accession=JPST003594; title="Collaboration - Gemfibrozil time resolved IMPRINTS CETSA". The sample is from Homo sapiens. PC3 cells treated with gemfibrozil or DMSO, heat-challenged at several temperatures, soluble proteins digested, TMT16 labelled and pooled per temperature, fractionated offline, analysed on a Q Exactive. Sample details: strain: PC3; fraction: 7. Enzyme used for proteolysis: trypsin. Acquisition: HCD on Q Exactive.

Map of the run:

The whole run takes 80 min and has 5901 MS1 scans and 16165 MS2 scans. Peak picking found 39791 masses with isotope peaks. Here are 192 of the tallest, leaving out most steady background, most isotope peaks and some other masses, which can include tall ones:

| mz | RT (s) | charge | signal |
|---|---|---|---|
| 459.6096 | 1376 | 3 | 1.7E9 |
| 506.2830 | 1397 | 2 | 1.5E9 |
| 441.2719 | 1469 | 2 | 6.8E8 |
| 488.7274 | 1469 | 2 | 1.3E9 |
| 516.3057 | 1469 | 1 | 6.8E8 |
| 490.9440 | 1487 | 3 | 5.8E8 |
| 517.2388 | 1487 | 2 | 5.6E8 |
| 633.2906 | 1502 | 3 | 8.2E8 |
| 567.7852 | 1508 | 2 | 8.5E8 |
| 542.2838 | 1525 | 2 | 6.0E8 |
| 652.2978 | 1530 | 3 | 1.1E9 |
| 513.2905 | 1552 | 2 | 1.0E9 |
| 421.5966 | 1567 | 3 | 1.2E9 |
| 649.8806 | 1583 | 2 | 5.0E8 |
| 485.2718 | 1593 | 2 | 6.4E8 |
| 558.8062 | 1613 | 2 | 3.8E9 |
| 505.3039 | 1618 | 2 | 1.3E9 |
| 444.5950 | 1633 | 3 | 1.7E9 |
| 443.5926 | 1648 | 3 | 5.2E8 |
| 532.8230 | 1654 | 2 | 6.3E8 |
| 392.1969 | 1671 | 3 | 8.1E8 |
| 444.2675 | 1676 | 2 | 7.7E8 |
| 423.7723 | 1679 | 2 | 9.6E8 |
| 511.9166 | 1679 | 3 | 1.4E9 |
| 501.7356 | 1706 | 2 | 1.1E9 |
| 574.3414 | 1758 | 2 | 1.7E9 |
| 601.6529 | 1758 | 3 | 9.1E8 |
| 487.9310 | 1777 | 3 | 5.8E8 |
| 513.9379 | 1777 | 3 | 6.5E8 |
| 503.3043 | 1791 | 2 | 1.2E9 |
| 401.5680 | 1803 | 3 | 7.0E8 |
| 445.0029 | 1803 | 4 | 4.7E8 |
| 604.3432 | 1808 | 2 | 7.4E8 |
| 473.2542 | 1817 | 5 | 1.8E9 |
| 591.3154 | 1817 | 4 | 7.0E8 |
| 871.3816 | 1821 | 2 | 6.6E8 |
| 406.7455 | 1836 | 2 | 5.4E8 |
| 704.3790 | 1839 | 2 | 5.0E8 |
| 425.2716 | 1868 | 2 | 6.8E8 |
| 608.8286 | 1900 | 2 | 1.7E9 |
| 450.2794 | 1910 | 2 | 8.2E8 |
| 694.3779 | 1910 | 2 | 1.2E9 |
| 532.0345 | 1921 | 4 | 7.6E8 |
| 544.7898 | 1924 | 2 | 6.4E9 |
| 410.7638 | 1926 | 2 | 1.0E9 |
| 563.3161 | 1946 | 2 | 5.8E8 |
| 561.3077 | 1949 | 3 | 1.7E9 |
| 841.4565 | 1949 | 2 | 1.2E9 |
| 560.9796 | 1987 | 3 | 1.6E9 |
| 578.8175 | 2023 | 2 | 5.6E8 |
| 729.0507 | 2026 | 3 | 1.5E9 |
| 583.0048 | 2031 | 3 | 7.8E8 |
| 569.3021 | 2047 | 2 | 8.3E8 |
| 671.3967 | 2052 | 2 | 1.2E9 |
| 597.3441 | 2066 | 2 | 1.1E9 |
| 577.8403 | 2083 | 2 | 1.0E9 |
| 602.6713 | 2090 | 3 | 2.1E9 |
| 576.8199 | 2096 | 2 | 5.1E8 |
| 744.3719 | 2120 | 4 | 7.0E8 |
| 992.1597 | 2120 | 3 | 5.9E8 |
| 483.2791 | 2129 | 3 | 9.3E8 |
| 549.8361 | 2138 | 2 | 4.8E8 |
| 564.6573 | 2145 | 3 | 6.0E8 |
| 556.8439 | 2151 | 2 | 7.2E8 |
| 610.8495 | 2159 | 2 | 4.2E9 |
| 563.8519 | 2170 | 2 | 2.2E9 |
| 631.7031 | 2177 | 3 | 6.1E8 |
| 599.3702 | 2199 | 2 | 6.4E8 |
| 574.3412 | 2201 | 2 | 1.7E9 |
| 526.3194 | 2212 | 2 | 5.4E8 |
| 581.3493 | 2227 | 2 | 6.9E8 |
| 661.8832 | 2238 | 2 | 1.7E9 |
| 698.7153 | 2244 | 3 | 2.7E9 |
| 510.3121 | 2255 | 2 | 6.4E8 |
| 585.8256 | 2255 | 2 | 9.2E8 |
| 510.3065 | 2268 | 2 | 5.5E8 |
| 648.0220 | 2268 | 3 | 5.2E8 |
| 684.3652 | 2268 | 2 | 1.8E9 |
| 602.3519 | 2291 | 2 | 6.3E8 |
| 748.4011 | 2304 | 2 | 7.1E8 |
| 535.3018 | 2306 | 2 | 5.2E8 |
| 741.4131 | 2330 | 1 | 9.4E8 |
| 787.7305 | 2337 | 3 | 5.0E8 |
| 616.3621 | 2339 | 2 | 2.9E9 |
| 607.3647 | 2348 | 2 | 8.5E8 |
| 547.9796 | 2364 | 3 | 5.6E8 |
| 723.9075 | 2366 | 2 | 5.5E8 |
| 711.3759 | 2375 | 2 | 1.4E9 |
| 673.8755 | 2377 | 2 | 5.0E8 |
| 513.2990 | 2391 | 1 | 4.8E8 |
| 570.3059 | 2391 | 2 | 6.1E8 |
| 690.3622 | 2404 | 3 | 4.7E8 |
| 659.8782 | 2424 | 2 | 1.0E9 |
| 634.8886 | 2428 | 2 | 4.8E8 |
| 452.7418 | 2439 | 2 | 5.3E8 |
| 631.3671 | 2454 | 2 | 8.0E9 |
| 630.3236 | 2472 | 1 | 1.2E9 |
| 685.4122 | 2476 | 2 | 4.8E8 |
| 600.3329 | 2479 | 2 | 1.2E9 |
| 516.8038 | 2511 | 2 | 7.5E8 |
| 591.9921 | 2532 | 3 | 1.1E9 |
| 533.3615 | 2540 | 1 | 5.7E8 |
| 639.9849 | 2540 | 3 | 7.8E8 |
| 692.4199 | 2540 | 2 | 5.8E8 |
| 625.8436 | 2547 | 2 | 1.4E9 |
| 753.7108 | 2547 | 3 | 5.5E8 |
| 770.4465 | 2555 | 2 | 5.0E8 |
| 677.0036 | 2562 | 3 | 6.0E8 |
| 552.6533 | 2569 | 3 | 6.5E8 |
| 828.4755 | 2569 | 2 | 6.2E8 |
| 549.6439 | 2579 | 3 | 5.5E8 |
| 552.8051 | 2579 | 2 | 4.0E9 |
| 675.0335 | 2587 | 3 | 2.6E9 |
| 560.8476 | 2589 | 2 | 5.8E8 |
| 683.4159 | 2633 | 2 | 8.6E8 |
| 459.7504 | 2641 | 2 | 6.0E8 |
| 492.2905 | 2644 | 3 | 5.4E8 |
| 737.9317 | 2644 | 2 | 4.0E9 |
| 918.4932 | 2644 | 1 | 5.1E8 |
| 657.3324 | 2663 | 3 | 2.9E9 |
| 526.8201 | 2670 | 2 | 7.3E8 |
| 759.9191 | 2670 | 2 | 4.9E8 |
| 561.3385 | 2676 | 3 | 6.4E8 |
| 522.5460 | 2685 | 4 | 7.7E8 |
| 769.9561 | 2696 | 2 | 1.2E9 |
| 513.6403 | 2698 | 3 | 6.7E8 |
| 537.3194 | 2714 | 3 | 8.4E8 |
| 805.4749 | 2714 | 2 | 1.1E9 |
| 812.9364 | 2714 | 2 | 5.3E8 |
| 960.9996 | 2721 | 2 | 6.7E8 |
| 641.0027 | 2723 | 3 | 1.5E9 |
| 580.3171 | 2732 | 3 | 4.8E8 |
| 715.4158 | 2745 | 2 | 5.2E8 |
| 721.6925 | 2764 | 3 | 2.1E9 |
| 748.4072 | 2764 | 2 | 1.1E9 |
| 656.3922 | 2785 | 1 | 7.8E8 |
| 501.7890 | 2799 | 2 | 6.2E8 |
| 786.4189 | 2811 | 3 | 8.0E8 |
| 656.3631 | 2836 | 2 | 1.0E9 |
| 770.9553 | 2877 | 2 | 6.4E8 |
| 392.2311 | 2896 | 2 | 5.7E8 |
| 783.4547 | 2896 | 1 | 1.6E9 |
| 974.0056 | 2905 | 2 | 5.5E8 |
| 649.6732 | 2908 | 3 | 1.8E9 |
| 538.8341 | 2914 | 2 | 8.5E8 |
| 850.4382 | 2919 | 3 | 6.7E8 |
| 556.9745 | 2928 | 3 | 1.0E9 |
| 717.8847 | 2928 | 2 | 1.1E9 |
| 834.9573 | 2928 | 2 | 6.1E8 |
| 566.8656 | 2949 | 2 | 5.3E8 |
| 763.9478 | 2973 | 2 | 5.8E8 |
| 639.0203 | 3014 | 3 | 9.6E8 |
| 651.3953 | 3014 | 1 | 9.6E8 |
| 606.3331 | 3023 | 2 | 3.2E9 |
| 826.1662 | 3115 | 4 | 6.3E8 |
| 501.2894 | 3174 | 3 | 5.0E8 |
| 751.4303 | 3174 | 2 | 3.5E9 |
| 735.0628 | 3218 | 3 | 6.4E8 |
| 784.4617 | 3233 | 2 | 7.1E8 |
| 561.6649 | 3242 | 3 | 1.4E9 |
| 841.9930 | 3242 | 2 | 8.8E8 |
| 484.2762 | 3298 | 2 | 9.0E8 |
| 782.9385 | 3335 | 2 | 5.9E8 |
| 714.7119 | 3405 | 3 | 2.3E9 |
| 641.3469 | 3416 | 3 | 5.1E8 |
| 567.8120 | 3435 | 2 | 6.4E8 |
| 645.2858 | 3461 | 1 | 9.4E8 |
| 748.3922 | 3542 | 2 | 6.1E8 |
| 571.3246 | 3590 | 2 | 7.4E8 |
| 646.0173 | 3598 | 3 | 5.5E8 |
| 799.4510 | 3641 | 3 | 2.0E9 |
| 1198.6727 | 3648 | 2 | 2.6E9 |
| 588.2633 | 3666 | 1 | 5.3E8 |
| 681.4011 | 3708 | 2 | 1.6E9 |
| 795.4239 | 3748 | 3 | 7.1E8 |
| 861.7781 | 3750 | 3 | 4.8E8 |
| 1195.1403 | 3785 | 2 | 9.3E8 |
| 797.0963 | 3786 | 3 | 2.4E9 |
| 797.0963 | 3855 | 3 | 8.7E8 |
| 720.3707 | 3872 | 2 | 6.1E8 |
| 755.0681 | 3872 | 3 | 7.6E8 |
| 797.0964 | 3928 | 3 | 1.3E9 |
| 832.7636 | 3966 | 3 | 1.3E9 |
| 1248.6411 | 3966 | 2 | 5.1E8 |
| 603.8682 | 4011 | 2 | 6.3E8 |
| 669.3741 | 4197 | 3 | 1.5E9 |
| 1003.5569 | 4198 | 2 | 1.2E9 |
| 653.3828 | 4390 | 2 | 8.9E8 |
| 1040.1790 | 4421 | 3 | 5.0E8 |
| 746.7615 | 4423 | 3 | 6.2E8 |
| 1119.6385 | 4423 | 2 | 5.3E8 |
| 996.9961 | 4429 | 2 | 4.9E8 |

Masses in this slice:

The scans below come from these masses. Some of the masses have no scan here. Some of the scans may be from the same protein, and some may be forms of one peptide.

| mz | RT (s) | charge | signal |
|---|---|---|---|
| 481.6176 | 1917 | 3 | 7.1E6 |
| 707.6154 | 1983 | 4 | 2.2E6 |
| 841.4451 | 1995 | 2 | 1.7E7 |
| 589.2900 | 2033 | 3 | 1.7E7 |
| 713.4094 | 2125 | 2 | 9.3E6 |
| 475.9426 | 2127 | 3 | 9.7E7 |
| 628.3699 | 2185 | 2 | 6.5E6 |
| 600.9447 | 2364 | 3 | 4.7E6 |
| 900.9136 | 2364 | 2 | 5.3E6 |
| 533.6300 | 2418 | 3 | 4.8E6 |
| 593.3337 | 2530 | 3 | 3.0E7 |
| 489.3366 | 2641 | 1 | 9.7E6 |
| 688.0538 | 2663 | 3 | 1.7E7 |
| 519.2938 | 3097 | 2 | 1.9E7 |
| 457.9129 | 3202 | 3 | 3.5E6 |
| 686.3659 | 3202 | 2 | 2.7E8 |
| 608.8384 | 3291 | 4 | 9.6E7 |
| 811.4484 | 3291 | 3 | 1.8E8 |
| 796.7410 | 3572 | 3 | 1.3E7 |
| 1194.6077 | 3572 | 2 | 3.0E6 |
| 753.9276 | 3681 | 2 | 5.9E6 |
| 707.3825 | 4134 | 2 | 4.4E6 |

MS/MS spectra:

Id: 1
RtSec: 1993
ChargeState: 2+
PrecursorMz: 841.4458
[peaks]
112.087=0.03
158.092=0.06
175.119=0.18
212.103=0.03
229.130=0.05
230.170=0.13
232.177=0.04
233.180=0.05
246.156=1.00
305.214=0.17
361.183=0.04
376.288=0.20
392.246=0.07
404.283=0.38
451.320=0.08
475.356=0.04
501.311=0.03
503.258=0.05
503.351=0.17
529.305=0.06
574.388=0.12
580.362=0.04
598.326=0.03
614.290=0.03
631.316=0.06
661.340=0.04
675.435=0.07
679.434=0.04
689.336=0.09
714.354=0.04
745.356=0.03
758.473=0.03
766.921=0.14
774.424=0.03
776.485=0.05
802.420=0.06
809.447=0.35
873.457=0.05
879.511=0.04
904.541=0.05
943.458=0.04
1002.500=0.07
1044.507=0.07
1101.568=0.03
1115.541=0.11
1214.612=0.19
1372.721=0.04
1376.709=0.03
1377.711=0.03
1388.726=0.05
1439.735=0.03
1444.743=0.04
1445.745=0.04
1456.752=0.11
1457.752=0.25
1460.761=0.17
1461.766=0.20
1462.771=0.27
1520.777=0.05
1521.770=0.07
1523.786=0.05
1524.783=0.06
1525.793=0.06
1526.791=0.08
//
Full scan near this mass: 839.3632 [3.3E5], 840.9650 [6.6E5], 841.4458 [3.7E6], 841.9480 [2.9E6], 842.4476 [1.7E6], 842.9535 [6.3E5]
Peak annotations:
m/z 175.119: y1
m/z 246.156: y2
m/z 361.183: y3
m/z 503.258: y5
m/z 631.316: y6
m/z 404.283: b1
m/z 503.351: b2
m/z 574.388: b3
m/z 675.435: b4
m/z 776.485: b5
m/z 904.541: b6
m/z 158.092: y1-NH3
m/z 229.130: y2-NH3
m/z 614.290: y6-NH3
m/z 714.354: y7-CH4SO
m/z 943.458: y9-CH4SO
m/z 1044.507: y10-CH4SO
m/z 1115.541: y11-CH4SO
m/z 1214.612: y12-CH4SO
m/z 758.473: b5-H2O
m/z 376.288: a1
m/z 475.356: a2
m/z 809.447: precursor-CH4SO^2
m/z 112.087: immonium R-NH3
m/z 305.214: intact tag
Possible sequences: {"[+304.2071]-VVATTQM[+15.9949]QAADAR": 0.99}
Likely co-fragmented peptide: [+304.2071]-SHC[+57.0215]IAEVEK[+304.2071] (2+, m/z 840.97): y1 451.320, b2 529.305, y2 580.362, y3 679.434, b3 689.336, b4 802.420, b5 873.457, y5 879.511, b6 1002.500, b7 1101.568

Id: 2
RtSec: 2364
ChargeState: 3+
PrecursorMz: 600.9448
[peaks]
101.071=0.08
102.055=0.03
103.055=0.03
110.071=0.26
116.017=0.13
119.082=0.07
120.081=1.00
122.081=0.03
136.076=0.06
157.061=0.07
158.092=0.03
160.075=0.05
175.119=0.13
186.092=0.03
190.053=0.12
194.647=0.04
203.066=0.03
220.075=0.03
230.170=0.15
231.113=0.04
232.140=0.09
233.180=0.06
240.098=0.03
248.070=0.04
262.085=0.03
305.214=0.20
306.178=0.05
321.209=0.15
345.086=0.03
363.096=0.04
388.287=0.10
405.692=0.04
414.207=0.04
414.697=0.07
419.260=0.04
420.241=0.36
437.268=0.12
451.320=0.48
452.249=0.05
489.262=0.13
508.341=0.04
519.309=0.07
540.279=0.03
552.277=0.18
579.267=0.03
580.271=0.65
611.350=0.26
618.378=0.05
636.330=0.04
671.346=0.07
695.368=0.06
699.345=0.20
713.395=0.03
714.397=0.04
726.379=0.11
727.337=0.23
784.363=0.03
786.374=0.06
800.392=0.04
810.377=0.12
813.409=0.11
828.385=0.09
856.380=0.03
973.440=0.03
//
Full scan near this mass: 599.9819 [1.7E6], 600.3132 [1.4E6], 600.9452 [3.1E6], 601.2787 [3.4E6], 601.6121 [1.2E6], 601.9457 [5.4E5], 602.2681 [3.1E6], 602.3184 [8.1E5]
Peak annotations:
m/z 451.320: y1
m/z 611.350: y2
m/z 306.178: y2^2
m/z 726.379: y3
m/z 813.409: y4
m/z 973.440: y5
m/z 420.241: b1
m/z 580.271: b2
m/z 727.337: b3
m/z 828.385: b4
m/z 810.377: b4-H2O
m/z 552.277: a2
m/z 699.345: a3
m/z 800.392: a4
m/z 203.066: int. SN[+0.9840]
m/z 220.075: int. C[+57.0215]S-CO
m/z 248.070: int. C[+57.0215]S
m/z 262.085: int. TC[+57.0215]
m/z 345.086: int. C[+57.0215]SN[+0.9840]-H2O
m/z 363.096: int. C[+57.0215]SN[+0.9840]
m/z 120.081: immonium F
m/z 305.214: intact tag
Possible sequences: {"[+304.2071]-DC[+57.0215]FTC[+57.0215]SN[+0.9840]C[+57.0215]K[+304.2071]": 0.99}

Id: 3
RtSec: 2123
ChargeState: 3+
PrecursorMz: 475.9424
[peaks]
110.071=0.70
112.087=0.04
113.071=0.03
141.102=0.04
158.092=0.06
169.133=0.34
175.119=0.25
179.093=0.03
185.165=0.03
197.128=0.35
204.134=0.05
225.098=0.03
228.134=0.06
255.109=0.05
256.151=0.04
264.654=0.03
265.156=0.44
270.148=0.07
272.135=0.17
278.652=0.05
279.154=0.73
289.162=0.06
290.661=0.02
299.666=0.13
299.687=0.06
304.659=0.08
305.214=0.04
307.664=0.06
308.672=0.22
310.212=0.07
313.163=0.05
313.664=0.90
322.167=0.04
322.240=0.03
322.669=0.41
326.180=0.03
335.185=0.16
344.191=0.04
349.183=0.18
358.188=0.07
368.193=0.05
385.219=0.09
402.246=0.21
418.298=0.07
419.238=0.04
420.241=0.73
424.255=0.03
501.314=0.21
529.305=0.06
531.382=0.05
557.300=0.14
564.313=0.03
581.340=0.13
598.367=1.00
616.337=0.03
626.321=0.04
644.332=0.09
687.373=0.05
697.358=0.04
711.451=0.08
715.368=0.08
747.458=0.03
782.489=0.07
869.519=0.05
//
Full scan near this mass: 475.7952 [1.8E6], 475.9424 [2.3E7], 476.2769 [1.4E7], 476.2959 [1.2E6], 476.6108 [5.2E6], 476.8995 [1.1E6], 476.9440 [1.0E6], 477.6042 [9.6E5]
Peak annotations:
m/z 175.119: y1
m/z 289.162: y2
m/z 402.246: y3
m/z 501.314: y4
m/z 598.367: y5
m/z 299.687: y5^2
m/z 711.451: y6
m/z 782.489: y7
m/z 869.519: y8
m/z 420.241: b1
m/z 557.300: b2
m/z 279.154: b2^2
m/z 644.332: b3
m/z 322.669: b3^2
m/z 715.368: b4
m/z 358.188: b4^2
m/z 158.092: y1-NH3
m/z 272.135: y2-NH3
m/z 385.219: y3-NH3
m/z 581.340: y5-NH3
m/z 270.148: b2-H2O^2
m/z 626.321: b3-H2O
m/z 313.664: b3-H2O^2
m/z 697.358: b4-H2O
m/z 349.183: b4-H2O^2
m/z 529.305: a2
m/z 616.337: a3
m/z 687.373: a4
m/z 169.133: int. PV-CO
m/z 197.128: int. PV
m/z 225.098: int. HS
m/z 228.134: int. IN
m/z 310.212: int. IPV
m/z 424.255: int. PVIN
m/z 110.071: immonium H
m/z 112.087: immonium R-NH3
m/z 305.214: intact tag
Possible sequences: {"[+304.2071]-DHSAIPVINR": 0.99}

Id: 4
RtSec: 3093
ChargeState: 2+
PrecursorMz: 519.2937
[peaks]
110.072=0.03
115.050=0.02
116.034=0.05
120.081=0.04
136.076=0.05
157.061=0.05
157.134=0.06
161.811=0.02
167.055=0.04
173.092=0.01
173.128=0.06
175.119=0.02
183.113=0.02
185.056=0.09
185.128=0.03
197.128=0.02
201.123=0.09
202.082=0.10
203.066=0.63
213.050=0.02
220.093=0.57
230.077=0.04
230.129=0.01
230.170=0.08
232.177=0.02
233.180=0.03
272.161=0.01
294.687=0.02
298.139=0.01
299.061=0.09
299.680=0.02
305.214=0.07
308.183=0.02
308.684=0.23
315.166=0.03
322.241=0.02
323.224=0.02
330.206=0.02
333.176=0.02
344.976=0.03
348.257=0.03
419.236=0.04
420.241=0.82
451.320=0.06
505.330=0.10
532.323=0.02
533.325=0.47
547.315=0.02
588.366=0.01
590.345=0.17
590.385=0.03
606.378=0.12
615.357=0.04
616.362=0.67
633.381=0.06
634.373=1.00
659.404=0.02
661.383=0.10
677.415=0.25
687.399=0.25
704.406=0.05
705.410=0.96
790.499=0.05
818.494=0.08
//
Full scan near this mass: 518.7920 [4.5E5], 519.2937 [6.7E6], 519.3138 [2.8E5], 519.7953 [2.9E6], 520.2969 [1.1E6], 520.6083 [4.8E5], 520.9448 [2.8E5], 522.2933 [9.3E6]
Peak annotations:
m/z 220.093: y2
m/z 333.176: y3
m/z 420.241: b1
m/z 533.325: b2
m/z 634.373: b3
m/z 705.410: b4
m/z 818.494: b5
m/z 115.050: y1-H2O
m/z 116.034: y1-NH3
m/z 202.082: y2-H2O
m/z 203.066: y2-NH3
m/z 315.166: y3-H2O
m/z 616.362: b3-H2O
m/z 687.399: b4-H2O
m/z 505.330: a2
m/z 606.378: a3
m/z 677.415: a4
m/z 790.499: a5
m/z 157.134: int. AL-CO
m/z 173.092: int. TA
m/z 173.128: int. LS-CO
m/z 183.113: int. LS-H2O
m/z 185.128: int. AL
m/z 201.123: int. LS
m/z 272.161: int. ALS
m/z 305.214: intact tag
Possible sequences: {"[+304.2071]-DLTALSN": 0.90}

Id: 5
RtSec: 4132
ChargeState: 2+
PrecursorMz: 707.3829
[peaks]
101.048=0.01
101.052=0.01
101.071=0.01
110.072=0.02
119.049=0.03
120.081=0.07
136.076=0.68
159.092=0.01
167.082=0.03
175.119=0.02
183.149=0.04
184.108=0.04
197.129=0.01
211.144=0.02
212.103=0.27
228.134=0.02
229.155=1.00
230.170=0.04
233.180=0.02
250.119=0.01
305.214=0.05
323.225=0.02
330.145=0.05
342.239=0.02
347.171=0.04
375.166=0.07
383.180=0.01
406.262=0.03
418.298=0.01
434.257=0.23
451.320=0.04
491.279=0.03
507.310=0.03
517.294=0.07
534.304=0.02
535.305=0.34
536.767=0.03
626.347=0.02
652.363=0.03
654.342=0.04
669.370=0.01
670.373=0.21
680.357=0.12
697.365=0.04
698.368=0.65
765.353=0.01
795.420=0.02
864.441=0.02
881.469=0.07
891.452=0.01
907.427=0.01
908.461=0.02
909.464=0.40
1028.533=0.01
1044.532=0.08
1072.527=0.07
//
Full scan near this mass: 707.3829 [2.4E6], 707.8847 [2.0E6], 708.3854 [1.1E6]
Peak annotations:
m/z 229.155: y2
m/z 342.239: y3
m/z 434.257: b1
m/z 535.305: b2
m/z 698.368: b3
m/z 795.420: b4
m/z 909.464: b5
m/z 1072.527: b6
m/z 211.144: y2-H2O
m/z 517.294: b2-H2O
m/z 680.357: b3-H2O
m/z 891.452: b5-H2O
m/z 406.262: a1
m/z 507.310: a2
m/z 670.373: a3
m/z 881.469: a5
m/z 1044.532: a6
m/z 184.108: int. PN-CO
m/z 212.103: int. PN
m/z 375.166: int. YPN
m/z 136.076: immonium Y
m/z 305.214: intact tag
Possible sequences: {"[+304.2071]-ETYPNYLPL": 0.99}

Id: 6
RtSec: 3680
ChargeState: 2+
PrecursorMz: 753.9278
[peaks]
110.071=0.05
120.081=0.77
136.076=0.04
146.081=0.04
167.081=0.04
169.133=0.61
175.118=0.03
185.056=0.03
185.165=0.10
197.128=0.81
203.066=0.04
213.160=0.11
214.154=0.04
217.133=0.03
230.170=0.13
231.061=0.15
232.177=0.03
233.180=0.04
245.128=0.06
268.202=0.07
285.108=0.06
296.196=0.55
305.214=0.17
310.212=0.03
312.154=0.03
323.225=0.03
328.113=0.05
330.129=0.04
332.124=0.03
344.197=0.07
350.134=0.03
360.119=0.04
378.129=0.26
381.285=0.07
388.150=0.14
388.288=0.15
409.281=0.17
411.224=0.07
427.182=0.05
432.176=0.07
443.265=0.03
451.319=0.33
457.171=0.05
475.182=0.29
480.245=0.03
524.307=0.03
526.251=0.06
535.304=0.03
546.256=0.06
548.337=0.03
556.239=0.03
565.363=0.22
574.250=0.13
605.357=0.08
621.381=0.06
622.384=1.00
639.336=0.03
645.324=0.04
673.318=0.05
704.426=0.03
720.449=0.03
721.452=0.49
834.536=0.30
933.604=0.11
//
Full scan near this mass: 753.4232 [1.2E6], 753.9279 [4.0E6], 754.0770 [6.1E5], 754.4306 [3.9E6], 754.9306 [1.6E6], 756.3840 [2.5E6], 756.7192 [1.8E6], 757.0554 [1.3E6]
Peak annotations:
m/z 451.319: y1
m/z 565.363: y2
m/z 622.384: y3
m/z 721.452: y4
m/z 834.536: y5
m/z 933.604: y6
m/z 231.061: b2
m/z 378.129: b3
m/z 475.182: b4
m/z 574.250: b5
m/z 673.318: b6
m/z 548.337: y2-NH3
m/z 605.357: y3-NH3
m/z 704.426: y4-NH3
m/z 360.119: b3-H2O
m/z 457.171: b4-H2O
m/z 556.239: b5-H2O
m/z 203.066: a2
m/z 350.134: a3
m/z 546.256: a5
m/z 645.324: a6
m/z 169.133: int. PV-CO
m/z 185.165: int. VL-CO
m/z 197.128: int. PV
m/z 213.160: int. VL
m/z 217.133: int. FP-CO
m/z 245.128: int. FP
m/z 296.196: int. PVV
m/z 344.197: int. FPV
m/z 409.281: int. PVVL
m/z 443.265: int. FPVV
m/z 120.081: immonium F
m/z 305.214: intact tag
Possible sequences: {"DDFPVVLVGNK[+304.2071]": 0.99}

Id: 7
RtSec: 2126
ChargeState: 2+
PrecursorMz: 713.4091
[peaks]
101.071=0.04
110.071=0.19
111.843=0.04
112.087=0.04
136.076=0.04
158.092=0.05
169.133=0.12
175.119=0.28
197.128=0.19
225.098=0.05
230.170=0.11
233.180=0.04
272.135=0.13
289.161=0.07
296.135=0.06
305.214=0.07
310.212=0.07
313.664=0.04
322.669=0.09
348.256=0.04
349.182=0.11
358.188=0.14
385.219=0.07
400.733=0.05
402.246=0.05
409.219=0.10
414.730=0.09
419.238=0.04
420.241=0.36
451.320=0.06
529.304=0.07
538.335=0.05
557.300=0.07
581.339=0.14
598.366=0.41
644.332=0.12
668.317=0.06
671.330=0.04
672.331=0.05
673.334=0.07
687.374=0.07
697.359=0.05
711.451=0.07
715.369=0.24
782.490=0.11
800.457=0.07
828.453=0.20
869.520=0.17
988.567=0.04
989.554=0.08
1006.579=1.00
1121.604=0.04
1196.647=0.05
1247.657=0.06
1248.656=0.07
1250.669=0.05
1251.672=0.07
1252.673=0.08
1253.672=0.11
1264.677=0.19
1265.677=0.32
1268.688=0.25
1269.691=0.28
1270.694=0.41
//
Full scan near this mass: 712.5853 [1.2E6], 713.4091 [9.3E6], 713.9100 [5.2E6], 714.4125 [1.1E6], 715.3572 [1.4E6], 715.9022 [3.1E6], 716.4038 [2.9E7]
The same neutral mass as scan 3, at another charge and at about the same time. The peaks in common include that scan's b4, y1, y2, y3, y5, y6, y7 and y8.
Peak annotations:
m/z 175.119: y1
m/z 289.161: y2
m/z 402.246: y3
m/z 598.366: y5
m/z 711.451: y6
m/z 782.490: y7
m/z 869.520: y8
m/z 1006.579: y9
m/z 420.241: b1
m/z 557.300: b2
m/z 644.332: b3
m/z 715.369: b4
m/z 828.453: b5
m/z 414.730: b5^2
m/z 158.092: y1-NH3
m/z 272.135: y2-NH3
m/z 385.219: y3-NH3
m/z 581.339: y5-NH3
m/z 988.567: y9-H2O
m/z 989.554: y9-NH3
m/z 697.359: b4-H2O
m/z 529.304: a2
m/z 687.374: a4
m/z 800.457: a5
m/z 169.133: int. PV-CO
m/z 197.128: int. PV
m/z 225.098: int. HS
m/z 296.135: int. HSA
m/z 310.212: int. IPV
m/z 409.219: int. HSAI
m/z 110.071: immonium H
m/z 112.087: immonium R-NH3
m/z 305.214: intact tag
Possible sequences: {"[+304.2071]-DHSAIPVINR": 0.99}

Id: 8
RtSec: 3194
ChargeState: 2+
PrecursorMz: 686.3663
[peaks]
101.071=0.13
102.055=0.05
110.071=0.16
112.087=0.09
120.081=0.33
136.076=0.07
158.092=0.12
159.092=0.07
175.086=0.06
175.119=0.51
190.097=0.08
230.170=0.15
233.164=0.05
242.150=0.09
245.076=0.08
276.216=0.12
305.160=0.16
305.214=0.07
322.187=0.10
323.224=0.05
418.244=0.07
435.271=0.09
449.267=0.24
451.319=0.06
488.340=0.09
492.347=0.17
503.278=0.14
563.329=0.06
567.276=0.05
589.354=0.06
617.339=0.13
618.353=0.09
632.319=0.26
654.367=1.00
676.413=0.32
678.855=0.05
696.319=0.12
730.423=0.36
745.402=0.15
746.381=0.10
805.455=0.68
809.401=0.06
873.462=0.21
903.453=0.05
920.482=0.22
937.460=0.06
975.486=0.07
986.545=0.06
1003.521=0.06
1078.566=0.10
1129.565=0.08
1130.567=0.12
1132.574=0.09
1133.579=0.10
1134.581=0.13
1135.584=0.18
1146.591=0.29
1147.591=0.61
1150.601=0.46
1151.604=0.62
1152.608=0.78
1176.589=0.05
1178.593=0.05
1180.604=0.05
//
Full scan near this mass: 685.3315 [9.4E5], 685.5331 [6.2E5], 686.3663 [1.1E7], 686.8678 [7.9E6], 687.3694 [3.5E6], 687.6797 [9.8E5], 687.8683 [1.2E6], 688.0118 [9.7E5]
Peak annotations:
m/z 175.119: y1
m/z 322.187: y2
m/z 435.271: y3
m/z 563.329: y4
m/z 676.413: y5
m/z 805.455: y6
m/z 920.482: y7
m/z 567.276: b2
m/z 696.319: b3
m/z 809.401: b4
m/z 937.460: b5
m/z 158.092: y1-NH3
m/z 305.160: y2-NH3
m/z 418.244: y3-NH3
m/z 903.453: y7-NH3
m/z 503.278: b2-CH4SO
m/z 632.319: b3-CH4SO
m/z 745.402: b4-CH4SO
m/z 873.462: b5-CH4SO
m/z 986.545: b6-CH4SO
m/z 654.367: precursor-CH4SO^2
m/z 101.071: immonium Q
m/z 102.055: immonium E
m/z 112.087: immonium R-NH3
m/z 120.081: immonium F
m/z 305.214: intact tag
Possible sequences: {"[+304.2071]-M[+15.9949]DELQLFR": 0.99}

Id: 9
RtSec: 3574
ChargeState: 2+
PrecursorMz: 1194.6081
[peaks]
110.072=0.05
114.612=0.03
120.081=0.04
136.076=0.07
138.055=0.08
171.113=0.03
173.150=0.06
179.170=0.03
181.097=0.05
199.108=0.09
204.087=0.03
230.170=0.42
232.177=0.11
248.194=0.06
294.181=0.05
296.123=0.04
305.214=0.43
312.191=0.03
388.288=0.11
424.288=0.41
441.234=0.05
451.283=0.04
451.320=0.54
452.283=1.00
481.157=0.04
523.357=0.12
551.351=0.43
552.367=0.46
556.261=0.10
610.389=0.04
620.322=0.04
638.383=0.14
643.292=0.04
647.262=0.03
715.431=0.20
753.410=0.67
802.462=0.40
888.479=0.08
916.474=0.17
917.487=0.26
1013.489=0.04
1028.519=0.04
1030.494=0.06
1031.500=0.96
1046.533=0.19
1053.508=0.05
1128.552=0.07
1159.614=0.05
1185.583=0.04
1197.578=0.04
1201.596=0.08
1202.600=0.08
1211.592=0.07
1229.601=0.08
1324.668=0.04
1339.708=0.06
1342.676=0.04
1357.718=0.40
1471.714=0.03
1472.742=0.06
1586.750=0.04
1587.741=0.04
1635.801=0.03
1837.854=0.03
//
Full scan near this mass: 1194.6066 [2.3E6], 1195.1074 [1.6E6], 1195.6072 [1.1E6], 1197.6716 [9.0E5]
Peak annotations:
m/z 451.320: y1
m/z 552.367: y2
m/z 715.431: y3
m/z 802.462: y4
m/z 917.487: y5
m/z 1046.533: y6
m/z 1159.614: y7
m/z 1357.718: y9
m/z 1472.742: y10
m/z 1635.801: y11
m/z 1837.854: y13
m/z 452.283: b1
m/z 551.351: b2
m/z 638.383: b3
m/z 753.410: b4
m/z 916.474: b5
m/z 1031.500: b6
m/z 1128.552: b7
m/z 1229.601: b8
m/z 1342.676: b9
m/z 1471.714: b10
m/z 1586.750: b11
m/z 1028.519: y6-H2O
m/z 1339.708: y9-H2O
m/z 1013.489: b6-H2O
m/z 1211.592: b8-H2O
m/z 1324.668: b9-H2O
m/z 424.288: a1
m/z 523.357: a2
m/z 610.389: a3
m/z 888.479: a5
m/z 171.113: int. PT-CO
m/z 181.097: int. PT-H2O
m/z 199.108: int. PT
m/z 294.181: int. PTI-H2O
m/z 312.191: int. PTI
m/z 441.234: int. PTIE
m/z 481.157: int. SDYD
m/z 556.261: int. PTIED
m/z 643.292: int. PTIEDS
m/z 120.081: immonium F
m/z 136.076: immonium Y
m/z 305.214: intact tag
m/z 1587.741: b11 M+1
Possible sequences: {"[+304.2071]-FVSDYDPTIEDSYTK[+304.2071]": 0.99}

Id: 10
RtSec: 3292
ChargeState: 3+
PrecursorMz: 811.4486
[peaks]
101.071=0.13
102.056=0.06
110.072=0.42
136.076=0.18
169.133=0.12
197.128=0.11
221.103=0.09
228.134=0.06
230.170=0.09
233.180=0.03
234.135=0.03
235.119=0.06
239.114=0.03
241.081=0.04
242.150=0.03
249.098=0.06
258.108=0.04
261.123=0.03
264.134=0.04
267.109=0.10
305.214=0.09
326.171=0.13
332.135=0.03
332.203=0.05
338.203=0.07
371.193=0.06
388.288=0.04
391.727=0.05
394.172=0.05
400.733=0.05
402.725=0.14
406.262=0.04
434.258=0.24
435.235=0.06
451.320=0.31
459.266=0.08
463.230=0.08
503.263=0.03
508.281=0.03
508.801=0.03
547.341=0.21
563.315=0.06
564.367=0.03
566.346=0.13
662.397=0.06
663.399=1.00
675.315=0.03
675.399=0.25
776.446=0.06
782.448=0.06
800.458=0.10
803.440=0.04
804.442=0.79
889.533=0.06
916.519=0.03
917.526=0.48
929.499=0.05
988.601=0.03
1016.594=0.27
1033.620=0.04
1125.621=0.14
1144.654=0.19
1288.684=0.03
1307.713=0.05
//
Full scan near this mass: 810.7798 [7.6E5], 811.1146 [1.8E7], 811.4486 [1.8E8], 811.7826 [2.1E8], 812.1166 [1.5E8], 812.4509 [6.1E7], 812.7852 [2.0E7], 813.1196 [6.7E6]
Peak annotations:
m/z 451.320: y1
m/z 566.346: y2
m/z 663.399: y3
m/z 332.203: y3^2
m/z 800.458: y4
m/z 400.733: y4^2
m/z 929.499: y5
m/z 1125.621: y7
m/z 563.315: y7^2
m/z 1288.684: y8
m/z 434.258: b1
m/z 547.341: b2
m/z 675.399: b3
m/z 804.442: b4
m/z 917.526: b5
m/z 1016.594: b6
m/z 1144.654: b7
m/z 1307.713: b8
m/z 782.448: y4-H2O
m/z 391.727: y4-H2O^2
m/z 406.262: a1
m/z 776.446: a4
m/z 889.533: a5
m/z 988.601: a6
m/z 169.133: int. PV-CO
m/z 197.128: int. PV
m/z 228.134: int. VQ
m/z 235.119: int. HP
m/z 239.114: int. EH-CO
m/z 242.150: int. LQ
m/z 249.098: int. EH-H2O
m/z 258.108: int. QE
m/z 261.123: int. YP
m/z 267.109: int. EH
m/z 326.171: int. PVE
m/z 371.193: int. LQE
m/z 463.230: int. PVEH
m/z 101.071: immonium Q
m/z 102.056: immonium E
m/z 110.072: immonium H
m/z 136.076: immonium Y
m/z 305.214: intact tag
Possible sequences: {"[+304.2071]-ELQELVQYPVEHPDK[+304.2071]": 0.99}

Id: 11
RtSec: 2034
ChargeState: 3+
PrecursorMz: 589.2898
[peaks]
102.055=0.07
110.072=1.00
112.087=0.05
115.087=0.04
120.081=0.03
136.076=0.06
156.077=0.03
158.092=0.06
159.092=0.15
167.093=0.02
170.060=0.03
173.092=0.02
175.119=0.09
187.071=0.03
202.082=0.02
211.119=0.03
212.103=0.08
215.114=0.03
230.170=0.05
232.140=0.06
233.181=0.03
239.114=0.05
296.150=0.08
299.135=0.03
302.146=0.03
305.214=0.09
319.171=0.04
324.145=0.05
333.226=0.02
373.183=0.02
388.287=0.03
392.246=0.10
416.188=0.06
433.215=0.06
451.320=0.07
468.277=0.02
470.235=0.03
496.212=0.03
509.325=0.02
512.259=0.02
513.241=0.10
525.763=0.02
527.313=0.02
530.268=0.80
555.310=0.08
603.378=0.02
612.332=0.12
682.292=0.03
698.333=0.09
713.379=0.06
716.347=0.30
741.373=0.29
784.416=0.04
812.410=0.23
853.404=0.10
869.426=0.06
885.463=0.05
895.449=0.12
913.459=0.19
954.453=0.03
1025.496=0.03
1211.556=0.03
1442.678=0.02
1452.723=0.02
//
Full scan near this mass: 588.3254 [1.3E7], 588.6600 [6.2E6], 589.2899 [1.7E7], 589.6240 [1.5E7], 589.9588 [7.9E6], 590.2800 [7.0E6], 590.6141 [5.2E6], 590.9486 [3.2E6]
Peak annotations:
m/z 175.119: y1
m/z 232.140: y2
m/z 319.171: y3
m/z 433.215: y4
m/z 530.268: y5
m/z 716.347: y6
m/z 853.404: y7
m/z 954.453: y8
m/z 1025.496: y9
m/z 1211.556: y11
m/z 392.246: b1
m/z 555.310: b2
m/z 612.332: b3
m/z 741.373: b4
m/z 812.410: b5
m/z 913.459: b6
m/z 525.763: b7^2
m/z 158.092: y1-NH3
m/z 215.114: y2-NH3
m/z 302.146: y3-NH3
m/z 416.188: y4-NH3
m/z 512.259: y5-H2O
m/z 698.333: y6-H2O
m/z 895.449: b6-H2O
m/z 527.313: a2
m/z 713.379: a4
m/z 784.416: a5
m/z 885.463: a6
m/z 173.092: int. AT
m/z 187.071: int. GE
m/z 202.082: int. NS
m/z 211.119: int. TH-CO
m/z 212.103: int. PN
m/z 239.114: int. TH
m/z 296.150: int. HW-CO
m/z 299.135: int. PNS
m/z 324.145: int. HW
m/z 102.055: immonium E
m/z 110.072: immonium H
m/z 112.087: immonium R-NH3
m/z 136.076: immonium Y
m/z 159.092: immonium W
m/z 305.214: intact tag
Possible sequences: {"[+304.2071]-SYGEATHWPNSGR": 0.99}

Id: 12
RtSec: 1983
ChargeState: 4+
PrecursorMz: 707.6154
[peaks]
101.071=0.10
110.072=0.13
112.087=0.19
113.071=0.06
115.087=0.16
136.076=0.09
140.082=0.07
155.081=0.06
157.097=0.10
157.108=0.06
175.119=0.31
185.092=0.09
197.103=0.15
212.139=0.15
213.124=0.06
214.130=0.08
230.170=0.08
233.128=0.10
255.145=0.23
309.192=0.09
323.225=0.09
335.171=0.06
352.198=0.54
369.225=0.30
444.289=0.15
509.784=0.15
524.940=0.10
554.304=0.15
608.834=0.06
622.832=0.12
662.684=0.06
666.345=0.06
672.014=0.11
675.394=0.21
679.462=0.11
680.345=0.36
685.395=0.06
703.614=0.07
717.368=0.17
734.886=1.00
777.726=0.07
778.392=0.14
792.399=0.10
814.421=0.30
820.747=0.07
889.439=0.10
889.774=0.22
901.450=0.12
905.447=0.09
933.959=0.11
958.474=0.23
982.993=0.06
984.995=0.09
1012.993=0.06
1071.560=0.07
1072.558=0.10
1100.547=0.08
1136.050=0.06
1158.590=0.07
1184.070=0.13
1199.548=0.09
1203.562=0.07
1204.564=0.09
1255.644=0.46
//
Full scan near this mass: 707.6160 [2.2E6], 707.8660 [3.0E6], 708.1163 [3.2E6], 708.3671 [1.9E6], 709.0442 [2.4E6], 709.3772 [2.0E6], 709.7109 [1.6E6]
Peak annotations:
m/z 175.119: y1
m/z 369.225: y3
m/z 554.304: y5
m/z 717.368: y6
m/z 814.421: y7
m/z 901.450: y8
m/z 958.474: y9
m/z 1071.560: y10
m/z 1158.590: y11
m/z 1255.644: y12
m/z 734.886: y14^2
m/z 792.399: y15^2
m/z 905.447: y17^2
m/z 933.959: y18^2
m/z 1012.993: y20^2
m/z 1184.070: y24^2
m/z 509.784: b8^2
m/z 622.832: b10^2
m/z 680.345: b11^2
m/z 524.940: b13^3
m/z 672.014: b18^3
m/z 777.726: b21^3
m/z 157.108: y1-H2O
m/z 255.145: y2-NH3
m/z 352.198: y3-NH3
m/z 685.395: b4-NH3
m/z 778.392: b13-NH3^2
m/z 155.081: int. GP
m/z 157.097: int. PS-CO
m/z 185.092: int. PS
m/z 214.130: int. GR
m/z 101.071: immonium Q
m/z 112.087: immonium R-NH3
m/z 136.076: immonium Y
Possible sequences: {"[+304.2071]-RPSGTGTGPEDGRPSLGSPYGQPPR": 0.99}

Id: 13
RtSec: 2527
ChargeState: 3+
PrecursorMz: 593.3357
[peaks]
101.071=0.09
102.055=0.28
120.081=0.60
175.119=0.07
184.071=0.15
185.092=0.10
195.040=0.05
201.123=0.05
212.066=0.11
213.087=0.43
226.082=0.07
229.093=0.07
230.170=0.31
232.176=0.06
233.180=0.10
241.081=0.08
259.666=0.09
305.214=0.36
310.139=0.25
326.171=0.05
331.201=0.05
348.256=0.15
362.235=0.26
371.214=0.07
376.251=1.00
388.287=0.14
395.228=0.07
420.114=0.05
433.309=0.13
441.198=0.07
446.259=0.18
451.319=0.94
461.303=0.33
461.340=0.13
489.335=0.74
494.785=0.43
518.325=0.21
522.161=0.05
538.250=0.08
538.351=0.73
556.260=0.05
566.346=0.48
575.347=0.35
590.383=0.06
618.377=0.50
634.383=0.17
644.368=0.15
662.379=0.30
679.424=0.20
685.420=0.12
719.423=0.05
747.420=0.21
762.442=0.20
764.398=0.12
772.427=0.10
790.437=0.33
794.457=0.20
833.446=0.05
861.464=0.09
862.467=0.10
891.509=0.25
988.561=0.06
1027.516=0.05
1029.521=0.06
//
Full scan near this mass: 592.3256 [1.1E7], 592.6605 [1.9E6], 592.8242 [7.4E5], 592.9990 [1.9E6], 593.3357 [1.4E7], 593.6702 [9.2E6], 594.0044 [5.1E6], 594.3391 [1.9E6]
Peak annotations:
m/z 451.319: y1
m/z 566.346: y2
m/z 679.424: y3
m/z 794.457: y4
m/z 891.509: y5
m/z 446.259: y5^2
m/z 988.561: y6
m/z 494.785: y6^2
m/z 362.235: b1
m/z 461.303: b2
m/z 518.325: b3
m/z 575.347: b4
m/z 662.379: b5
m/z 790.437: b6
m/z 644.368: b5-H2O
m/z 772.427: b6-H2O
m/z 433.309: a2
m/z 634.383: a5
m/z 762.442: a6
m/z 310.139: int. PPD
m/z 326.171: int. PDI
m/z 441.198: int. PDID
m/z 538.250: int. PPDID
m/z 101.071: immonium Q
m/z 305.214: intact tag
Possible sequences: {"[+304.2071]-GVGGSQPPDIDK[+304.2071]": 0.99}
Likely co-fragmented peptide: [+304.2071]-AIEENNNFSK[+304.2071] (3+, m/z 591.99): b2 489.335, y2 538.351, b3 618.377, y3 685.420, b4 747.420, b5 861.464

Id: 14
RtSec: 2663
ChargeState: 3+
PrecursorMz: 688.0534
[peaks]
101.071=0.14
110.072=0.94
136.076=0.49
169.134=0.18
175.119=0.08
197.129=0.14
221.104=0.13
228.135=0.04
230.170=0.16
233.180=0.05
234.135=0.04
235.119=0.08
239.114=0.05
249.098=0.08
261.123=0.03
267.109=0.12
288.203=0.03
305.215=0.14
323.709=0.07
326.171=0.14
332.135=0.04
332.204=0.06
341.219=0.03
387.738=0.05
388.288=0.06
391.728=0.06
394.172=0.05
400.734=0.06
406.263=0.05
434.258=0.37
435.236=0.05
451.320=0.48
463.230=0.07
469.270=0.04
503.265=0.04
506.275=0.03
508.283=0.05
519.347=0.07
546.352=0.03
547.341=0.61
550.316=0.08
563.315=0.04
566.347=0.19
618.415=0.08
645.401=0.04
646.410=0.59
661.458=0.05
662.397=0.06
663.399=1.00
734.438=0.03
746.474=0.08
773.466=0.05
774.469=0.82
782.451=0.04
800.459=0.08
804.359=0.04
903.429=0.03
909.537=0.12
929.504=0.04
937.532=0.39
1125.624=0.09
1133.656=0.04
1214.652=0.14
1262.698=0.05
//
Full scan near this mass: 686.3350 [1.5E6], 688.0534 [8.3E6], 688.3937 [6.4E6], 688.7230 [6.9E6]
Against scan 10, the neutral mass is about 370.19 Da lighter. Recurring here: that scan's y2, y3, y3^2, y4, y4^2, y5, y7 and y7^2. Shifted by that mass: scan 10's b6 to 646.410 (b3 here), b7 to 774.469 (b4 here), b8 to 937.532 (b5 here).
Peak annotations:
m/z 451.320: y1
m/z 566.347: y2
m/z 663.399: y3
m/z 332.204: y3^2
m/z 800.459: y4
m/z 400.734: y4^2
m/z 929.504: y5
m/z 1125.624: y7
m/z 563.315: y7^2
m/z 434.258: b1
m/z 547.341: b2
m/z 646.410: b3
m/z 774.469: b4
m/z 937.532: b5
m/z 1133.656: b7
m/z 1262.698: b8
m/z 782.451: y4-H2O
m/z 391.728: y4-H2O^2
m/z 506.275: y6-NH3^2
m/z 406.263: a1
m/z 519.347: a2
m/z 618.415: a3
m/z 746.474: a4
m/z 909.537: a5
m/z 169.134: int. PV-CO
m/z 197.129: int. PV
m/z 228.135: int. VQ
m/z 235.119: int. HP
m/z 239.114: int. EH-CO
m/z 249.098: int. EH-H2O
m/z 261.123: int. YP
m/z 267.109: int. EH
m/z 326.171: int. PVE
m/z 341.219: int. LVQ
m/z 463.230: int. PVEH
m/z 101.071: immonium Q
m/z 110.072: immonium H
m/z 136.076: immonium Y
m/z 305.215: intact tag
Possible sequences: {"[+304.2071]-ELVQYPVEHPDK[+304.2071]": 0.99}

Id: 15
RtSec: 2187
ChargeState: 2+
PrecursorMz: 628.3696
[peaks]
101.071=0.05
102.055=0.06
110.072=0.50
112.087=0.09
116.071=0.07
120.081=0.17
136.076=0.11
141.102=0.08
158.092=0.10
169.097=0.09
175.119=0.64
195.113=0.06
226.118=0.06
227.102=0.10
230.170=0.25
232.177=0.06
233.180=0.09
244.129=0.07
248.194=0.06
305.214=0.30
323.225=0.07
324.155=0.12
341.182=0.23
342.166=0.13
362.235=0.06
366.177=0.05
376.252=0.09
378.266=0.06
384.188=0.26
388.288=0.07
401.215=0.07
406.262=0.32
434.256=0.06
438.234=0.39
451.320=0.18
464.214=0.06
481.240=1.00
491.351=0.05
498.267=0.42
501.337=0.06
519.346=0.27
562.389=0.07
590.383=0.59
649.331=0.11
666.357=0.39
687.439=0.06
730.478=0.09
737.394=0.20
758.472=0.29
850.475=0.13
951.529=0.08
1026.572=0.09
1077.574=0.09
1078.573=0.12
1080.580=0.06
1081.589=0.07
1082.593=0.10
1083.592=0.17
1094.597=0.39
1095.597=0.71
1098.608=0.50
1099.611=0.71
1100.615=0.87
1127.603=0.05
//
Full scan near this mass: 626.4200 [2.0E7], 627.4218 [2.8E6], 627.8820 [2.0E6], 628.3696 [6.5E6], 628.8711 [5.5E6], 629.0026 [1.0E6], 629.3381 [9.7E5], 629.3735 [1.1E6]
Peak annotations:
m/z 175.119: y1
m/z 401.215: y3
m/z 498.267: y4
m/z 666.357: y6
m/z 737.394: y7
m/z 850.475: y8
m/z 406.262: b1
m/z 519.346: b2
m/z 590.383: b3
m/z 687.439: b4
m/z 758.472: b5
m/z 158.092: y1-NH3
m/z 384.188: y3-NH3
m/z 481.240: y4-NH3
m/z 649.331: y6-NH3
m/z 501.337: b2-H2O
m/z 378.266: a1
m/z 491.351: a2
m/z 562.389: a3
m/z 730.478: a5
m/z 324.155: int. PPE
m/z 102.055: immonium E
m/z 112.087: immonium R-NH3
m/z 305.214: intact tag
Possible sequences: {"[+304.2071]-TLAPAPPER": 0.99}

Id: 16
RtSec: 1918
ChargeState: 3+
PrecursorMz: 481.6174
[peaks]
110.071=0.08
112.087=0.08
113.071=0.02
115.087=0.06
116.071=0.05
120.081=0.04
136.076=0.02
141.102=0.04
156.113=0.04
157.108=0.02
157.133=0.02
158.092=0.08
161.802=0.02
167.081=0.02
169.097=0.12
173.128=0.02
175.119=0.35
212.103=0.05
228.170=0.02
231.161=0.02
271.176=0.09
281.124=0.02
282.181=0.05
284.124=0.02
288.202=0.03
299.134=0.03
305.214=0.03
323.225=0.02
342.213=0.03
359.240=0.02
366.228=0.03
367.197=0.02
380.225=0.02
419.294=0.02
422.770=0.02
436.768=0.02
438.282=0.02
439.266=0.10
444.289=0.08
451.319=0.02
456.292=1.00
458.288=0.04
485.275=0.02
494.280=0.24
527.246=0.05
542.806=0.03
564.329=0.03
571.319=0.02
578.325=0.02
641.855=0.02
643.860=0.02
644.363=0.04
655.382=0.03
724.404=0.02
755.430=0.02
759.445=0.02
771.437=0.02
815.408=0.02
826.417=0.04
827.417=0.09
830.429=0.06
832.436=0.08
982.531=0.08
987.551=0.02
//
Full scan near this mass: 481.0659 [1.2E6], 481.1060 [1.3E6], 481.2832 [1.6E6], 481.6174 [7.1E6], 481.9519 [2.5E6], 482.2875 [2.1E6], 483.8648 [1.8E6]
Peak annotations:
m/z 175.119: y1
m/z 288.202: y2
m/z 359.240: y3
m/z 456.292: y4
m/z 571.319: y5
m/z 771.437: y7
m/z 982.531: y9
m/z 231.161: b1^2
m/z 759.445: b4
m/z 380.225: b4^2
m/z 436.768: b5^2
m/z 987.551: b6
m/z 494.280: b6^2
m/z 542.806: b7^2
m/z 578.325: b8^2
m/z 157.108: y1-H2O
m/z 158.092: y1-NH3
m/z 271.176: y2-NH3
m/z 342.213: y3-NH3
m/z 438.282: y4-H2O
m/z 439.266: y4-NH3
m/z 655.382: b3-NH3
m/z 485.275: b6-H2O^2
m/z 141.102: int. PA-CO
m/z 169.097: int. PA
m/z 212.103: int. PN
m/z 281.124: int. PNS-H2O
m/z 282.181: int. PAL
m/z 284.124: int. DPA
m/z 299.134: int. PNS
m/z 527.246: int. PNSID
m/z 112.087: immonium R-NH3
m/z 305.214: intact tag
Possible sequences: {"[+304.2071]-RPNSIDPALR": 0.99}

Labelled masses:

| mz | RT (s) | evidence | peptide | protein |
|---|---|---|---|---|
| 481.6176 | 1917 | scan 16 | [+304.2071]-RPNSIDPALR | VCP |
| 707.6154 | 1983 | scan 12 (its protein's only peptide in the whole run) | [+304.2071]-RPSGTGTGPEDGRPSLGSPYGQPPR | PDLIM4 (rests on one peptide) |
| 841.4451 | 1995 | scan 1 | [+304.2071]-VVATTQM[+15.9949]QAADAR | ANPEP |
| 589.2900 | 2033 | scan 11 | [+304.2071]-SYGEATHWPNSGR | TPP2 |
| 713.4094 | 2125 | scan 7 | [+304.2071]-DHSAIPVINR | ANPEP |
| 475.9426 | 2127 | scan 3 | [+304.2071]-DHSAIPVINR | ANPEP |
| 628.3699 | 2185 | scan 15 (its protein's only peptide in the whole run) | [+304.2071]-TLAPAPPER | TCOF1 (rests on one peptide) |
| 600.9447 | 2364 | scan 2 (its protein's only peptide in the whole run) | [+304.2071]-DC[+57.0215]FTC[+57.0215]SN[+0.9840]C[+57.0215]K[+304.2071] | FHL1 (rests on one peptide) |
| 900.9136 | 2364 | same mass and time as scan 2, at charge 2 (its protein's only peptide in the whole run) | [+304.2071]-DC[+57.0215]FTC[+57.0215]SN[+0.9840]C[+57.0215]K[+304.2071] | FHL1 (rests on one peptide) |
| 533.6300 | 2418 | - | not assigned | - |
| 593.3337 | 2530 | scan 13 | [+304.2071]-GVGGSQPPDIDK[+304.2071] | ANPEP |
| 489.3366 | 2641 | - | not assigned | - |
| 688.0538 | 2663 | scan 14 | [+304.2071]-ELVQYPVEHPDK[+304.2071] | VCP |
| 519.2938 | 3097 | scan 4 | [+304.2071]-DLTALSN | ANPEP |
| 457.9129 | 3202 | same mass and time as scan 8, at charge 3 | [+304.2071]-M[+15.9949]DELQLFR | VCP |
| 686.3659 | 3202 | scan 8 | [+304.2071]-M[+15.9949]DELQLFR | VCP |
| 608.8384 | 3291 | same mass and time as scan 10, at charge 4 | [+304.2071]-ELQELVQYPVEHPDK[+304.2071] | VCP |
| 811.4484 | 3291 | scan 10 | [+304.2071]-ELQELVQYPVEHPDK[+304.2071] | VCP |
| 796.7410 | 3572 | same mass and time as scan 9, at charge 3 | [+304.2071]-FVSDYDPTIEDSYTK[+304.2071] | RRAS |
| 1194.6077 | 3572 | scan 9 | [+304.2071]-FVSDYDPTIEDSYTK[+304.2071] | RRAS |
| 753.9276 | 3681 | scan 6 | DDFPVVLVGNK[+304.2071] | RRAS |
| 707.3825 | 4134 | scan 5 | [+304.2071]-ETYPNYLPL | TPP2 |

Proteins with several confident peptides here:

- Scans 1, 3, 4, 7 and 13: 4 peptides of Aminopeptidase N (ANPEP, P15144). These scans cover residues 141-152, 206-218, 242-248 and 649-658 of its 967 residues.
- Scans 5 and 11: 2 peptides of Tripeptidyl-peptidase 2 (TPP2, P29144). These scans cover residues 328-340 and 1047-1055 of its 1249 residues.
- Scans 6 and 9: 2 peptides of Ras-related protein R-Ras (RRAS, P10301). These scans cover residues 54-68 and 133-143 of its 218 residues.
- Scans 8, 10, 14 and 16: 4 peptides of Transitional endoplasmic reticulum ATPase (VCP, P55072). These scans cover residues 46-53, 349-358 and 488-502 of its 806 residues.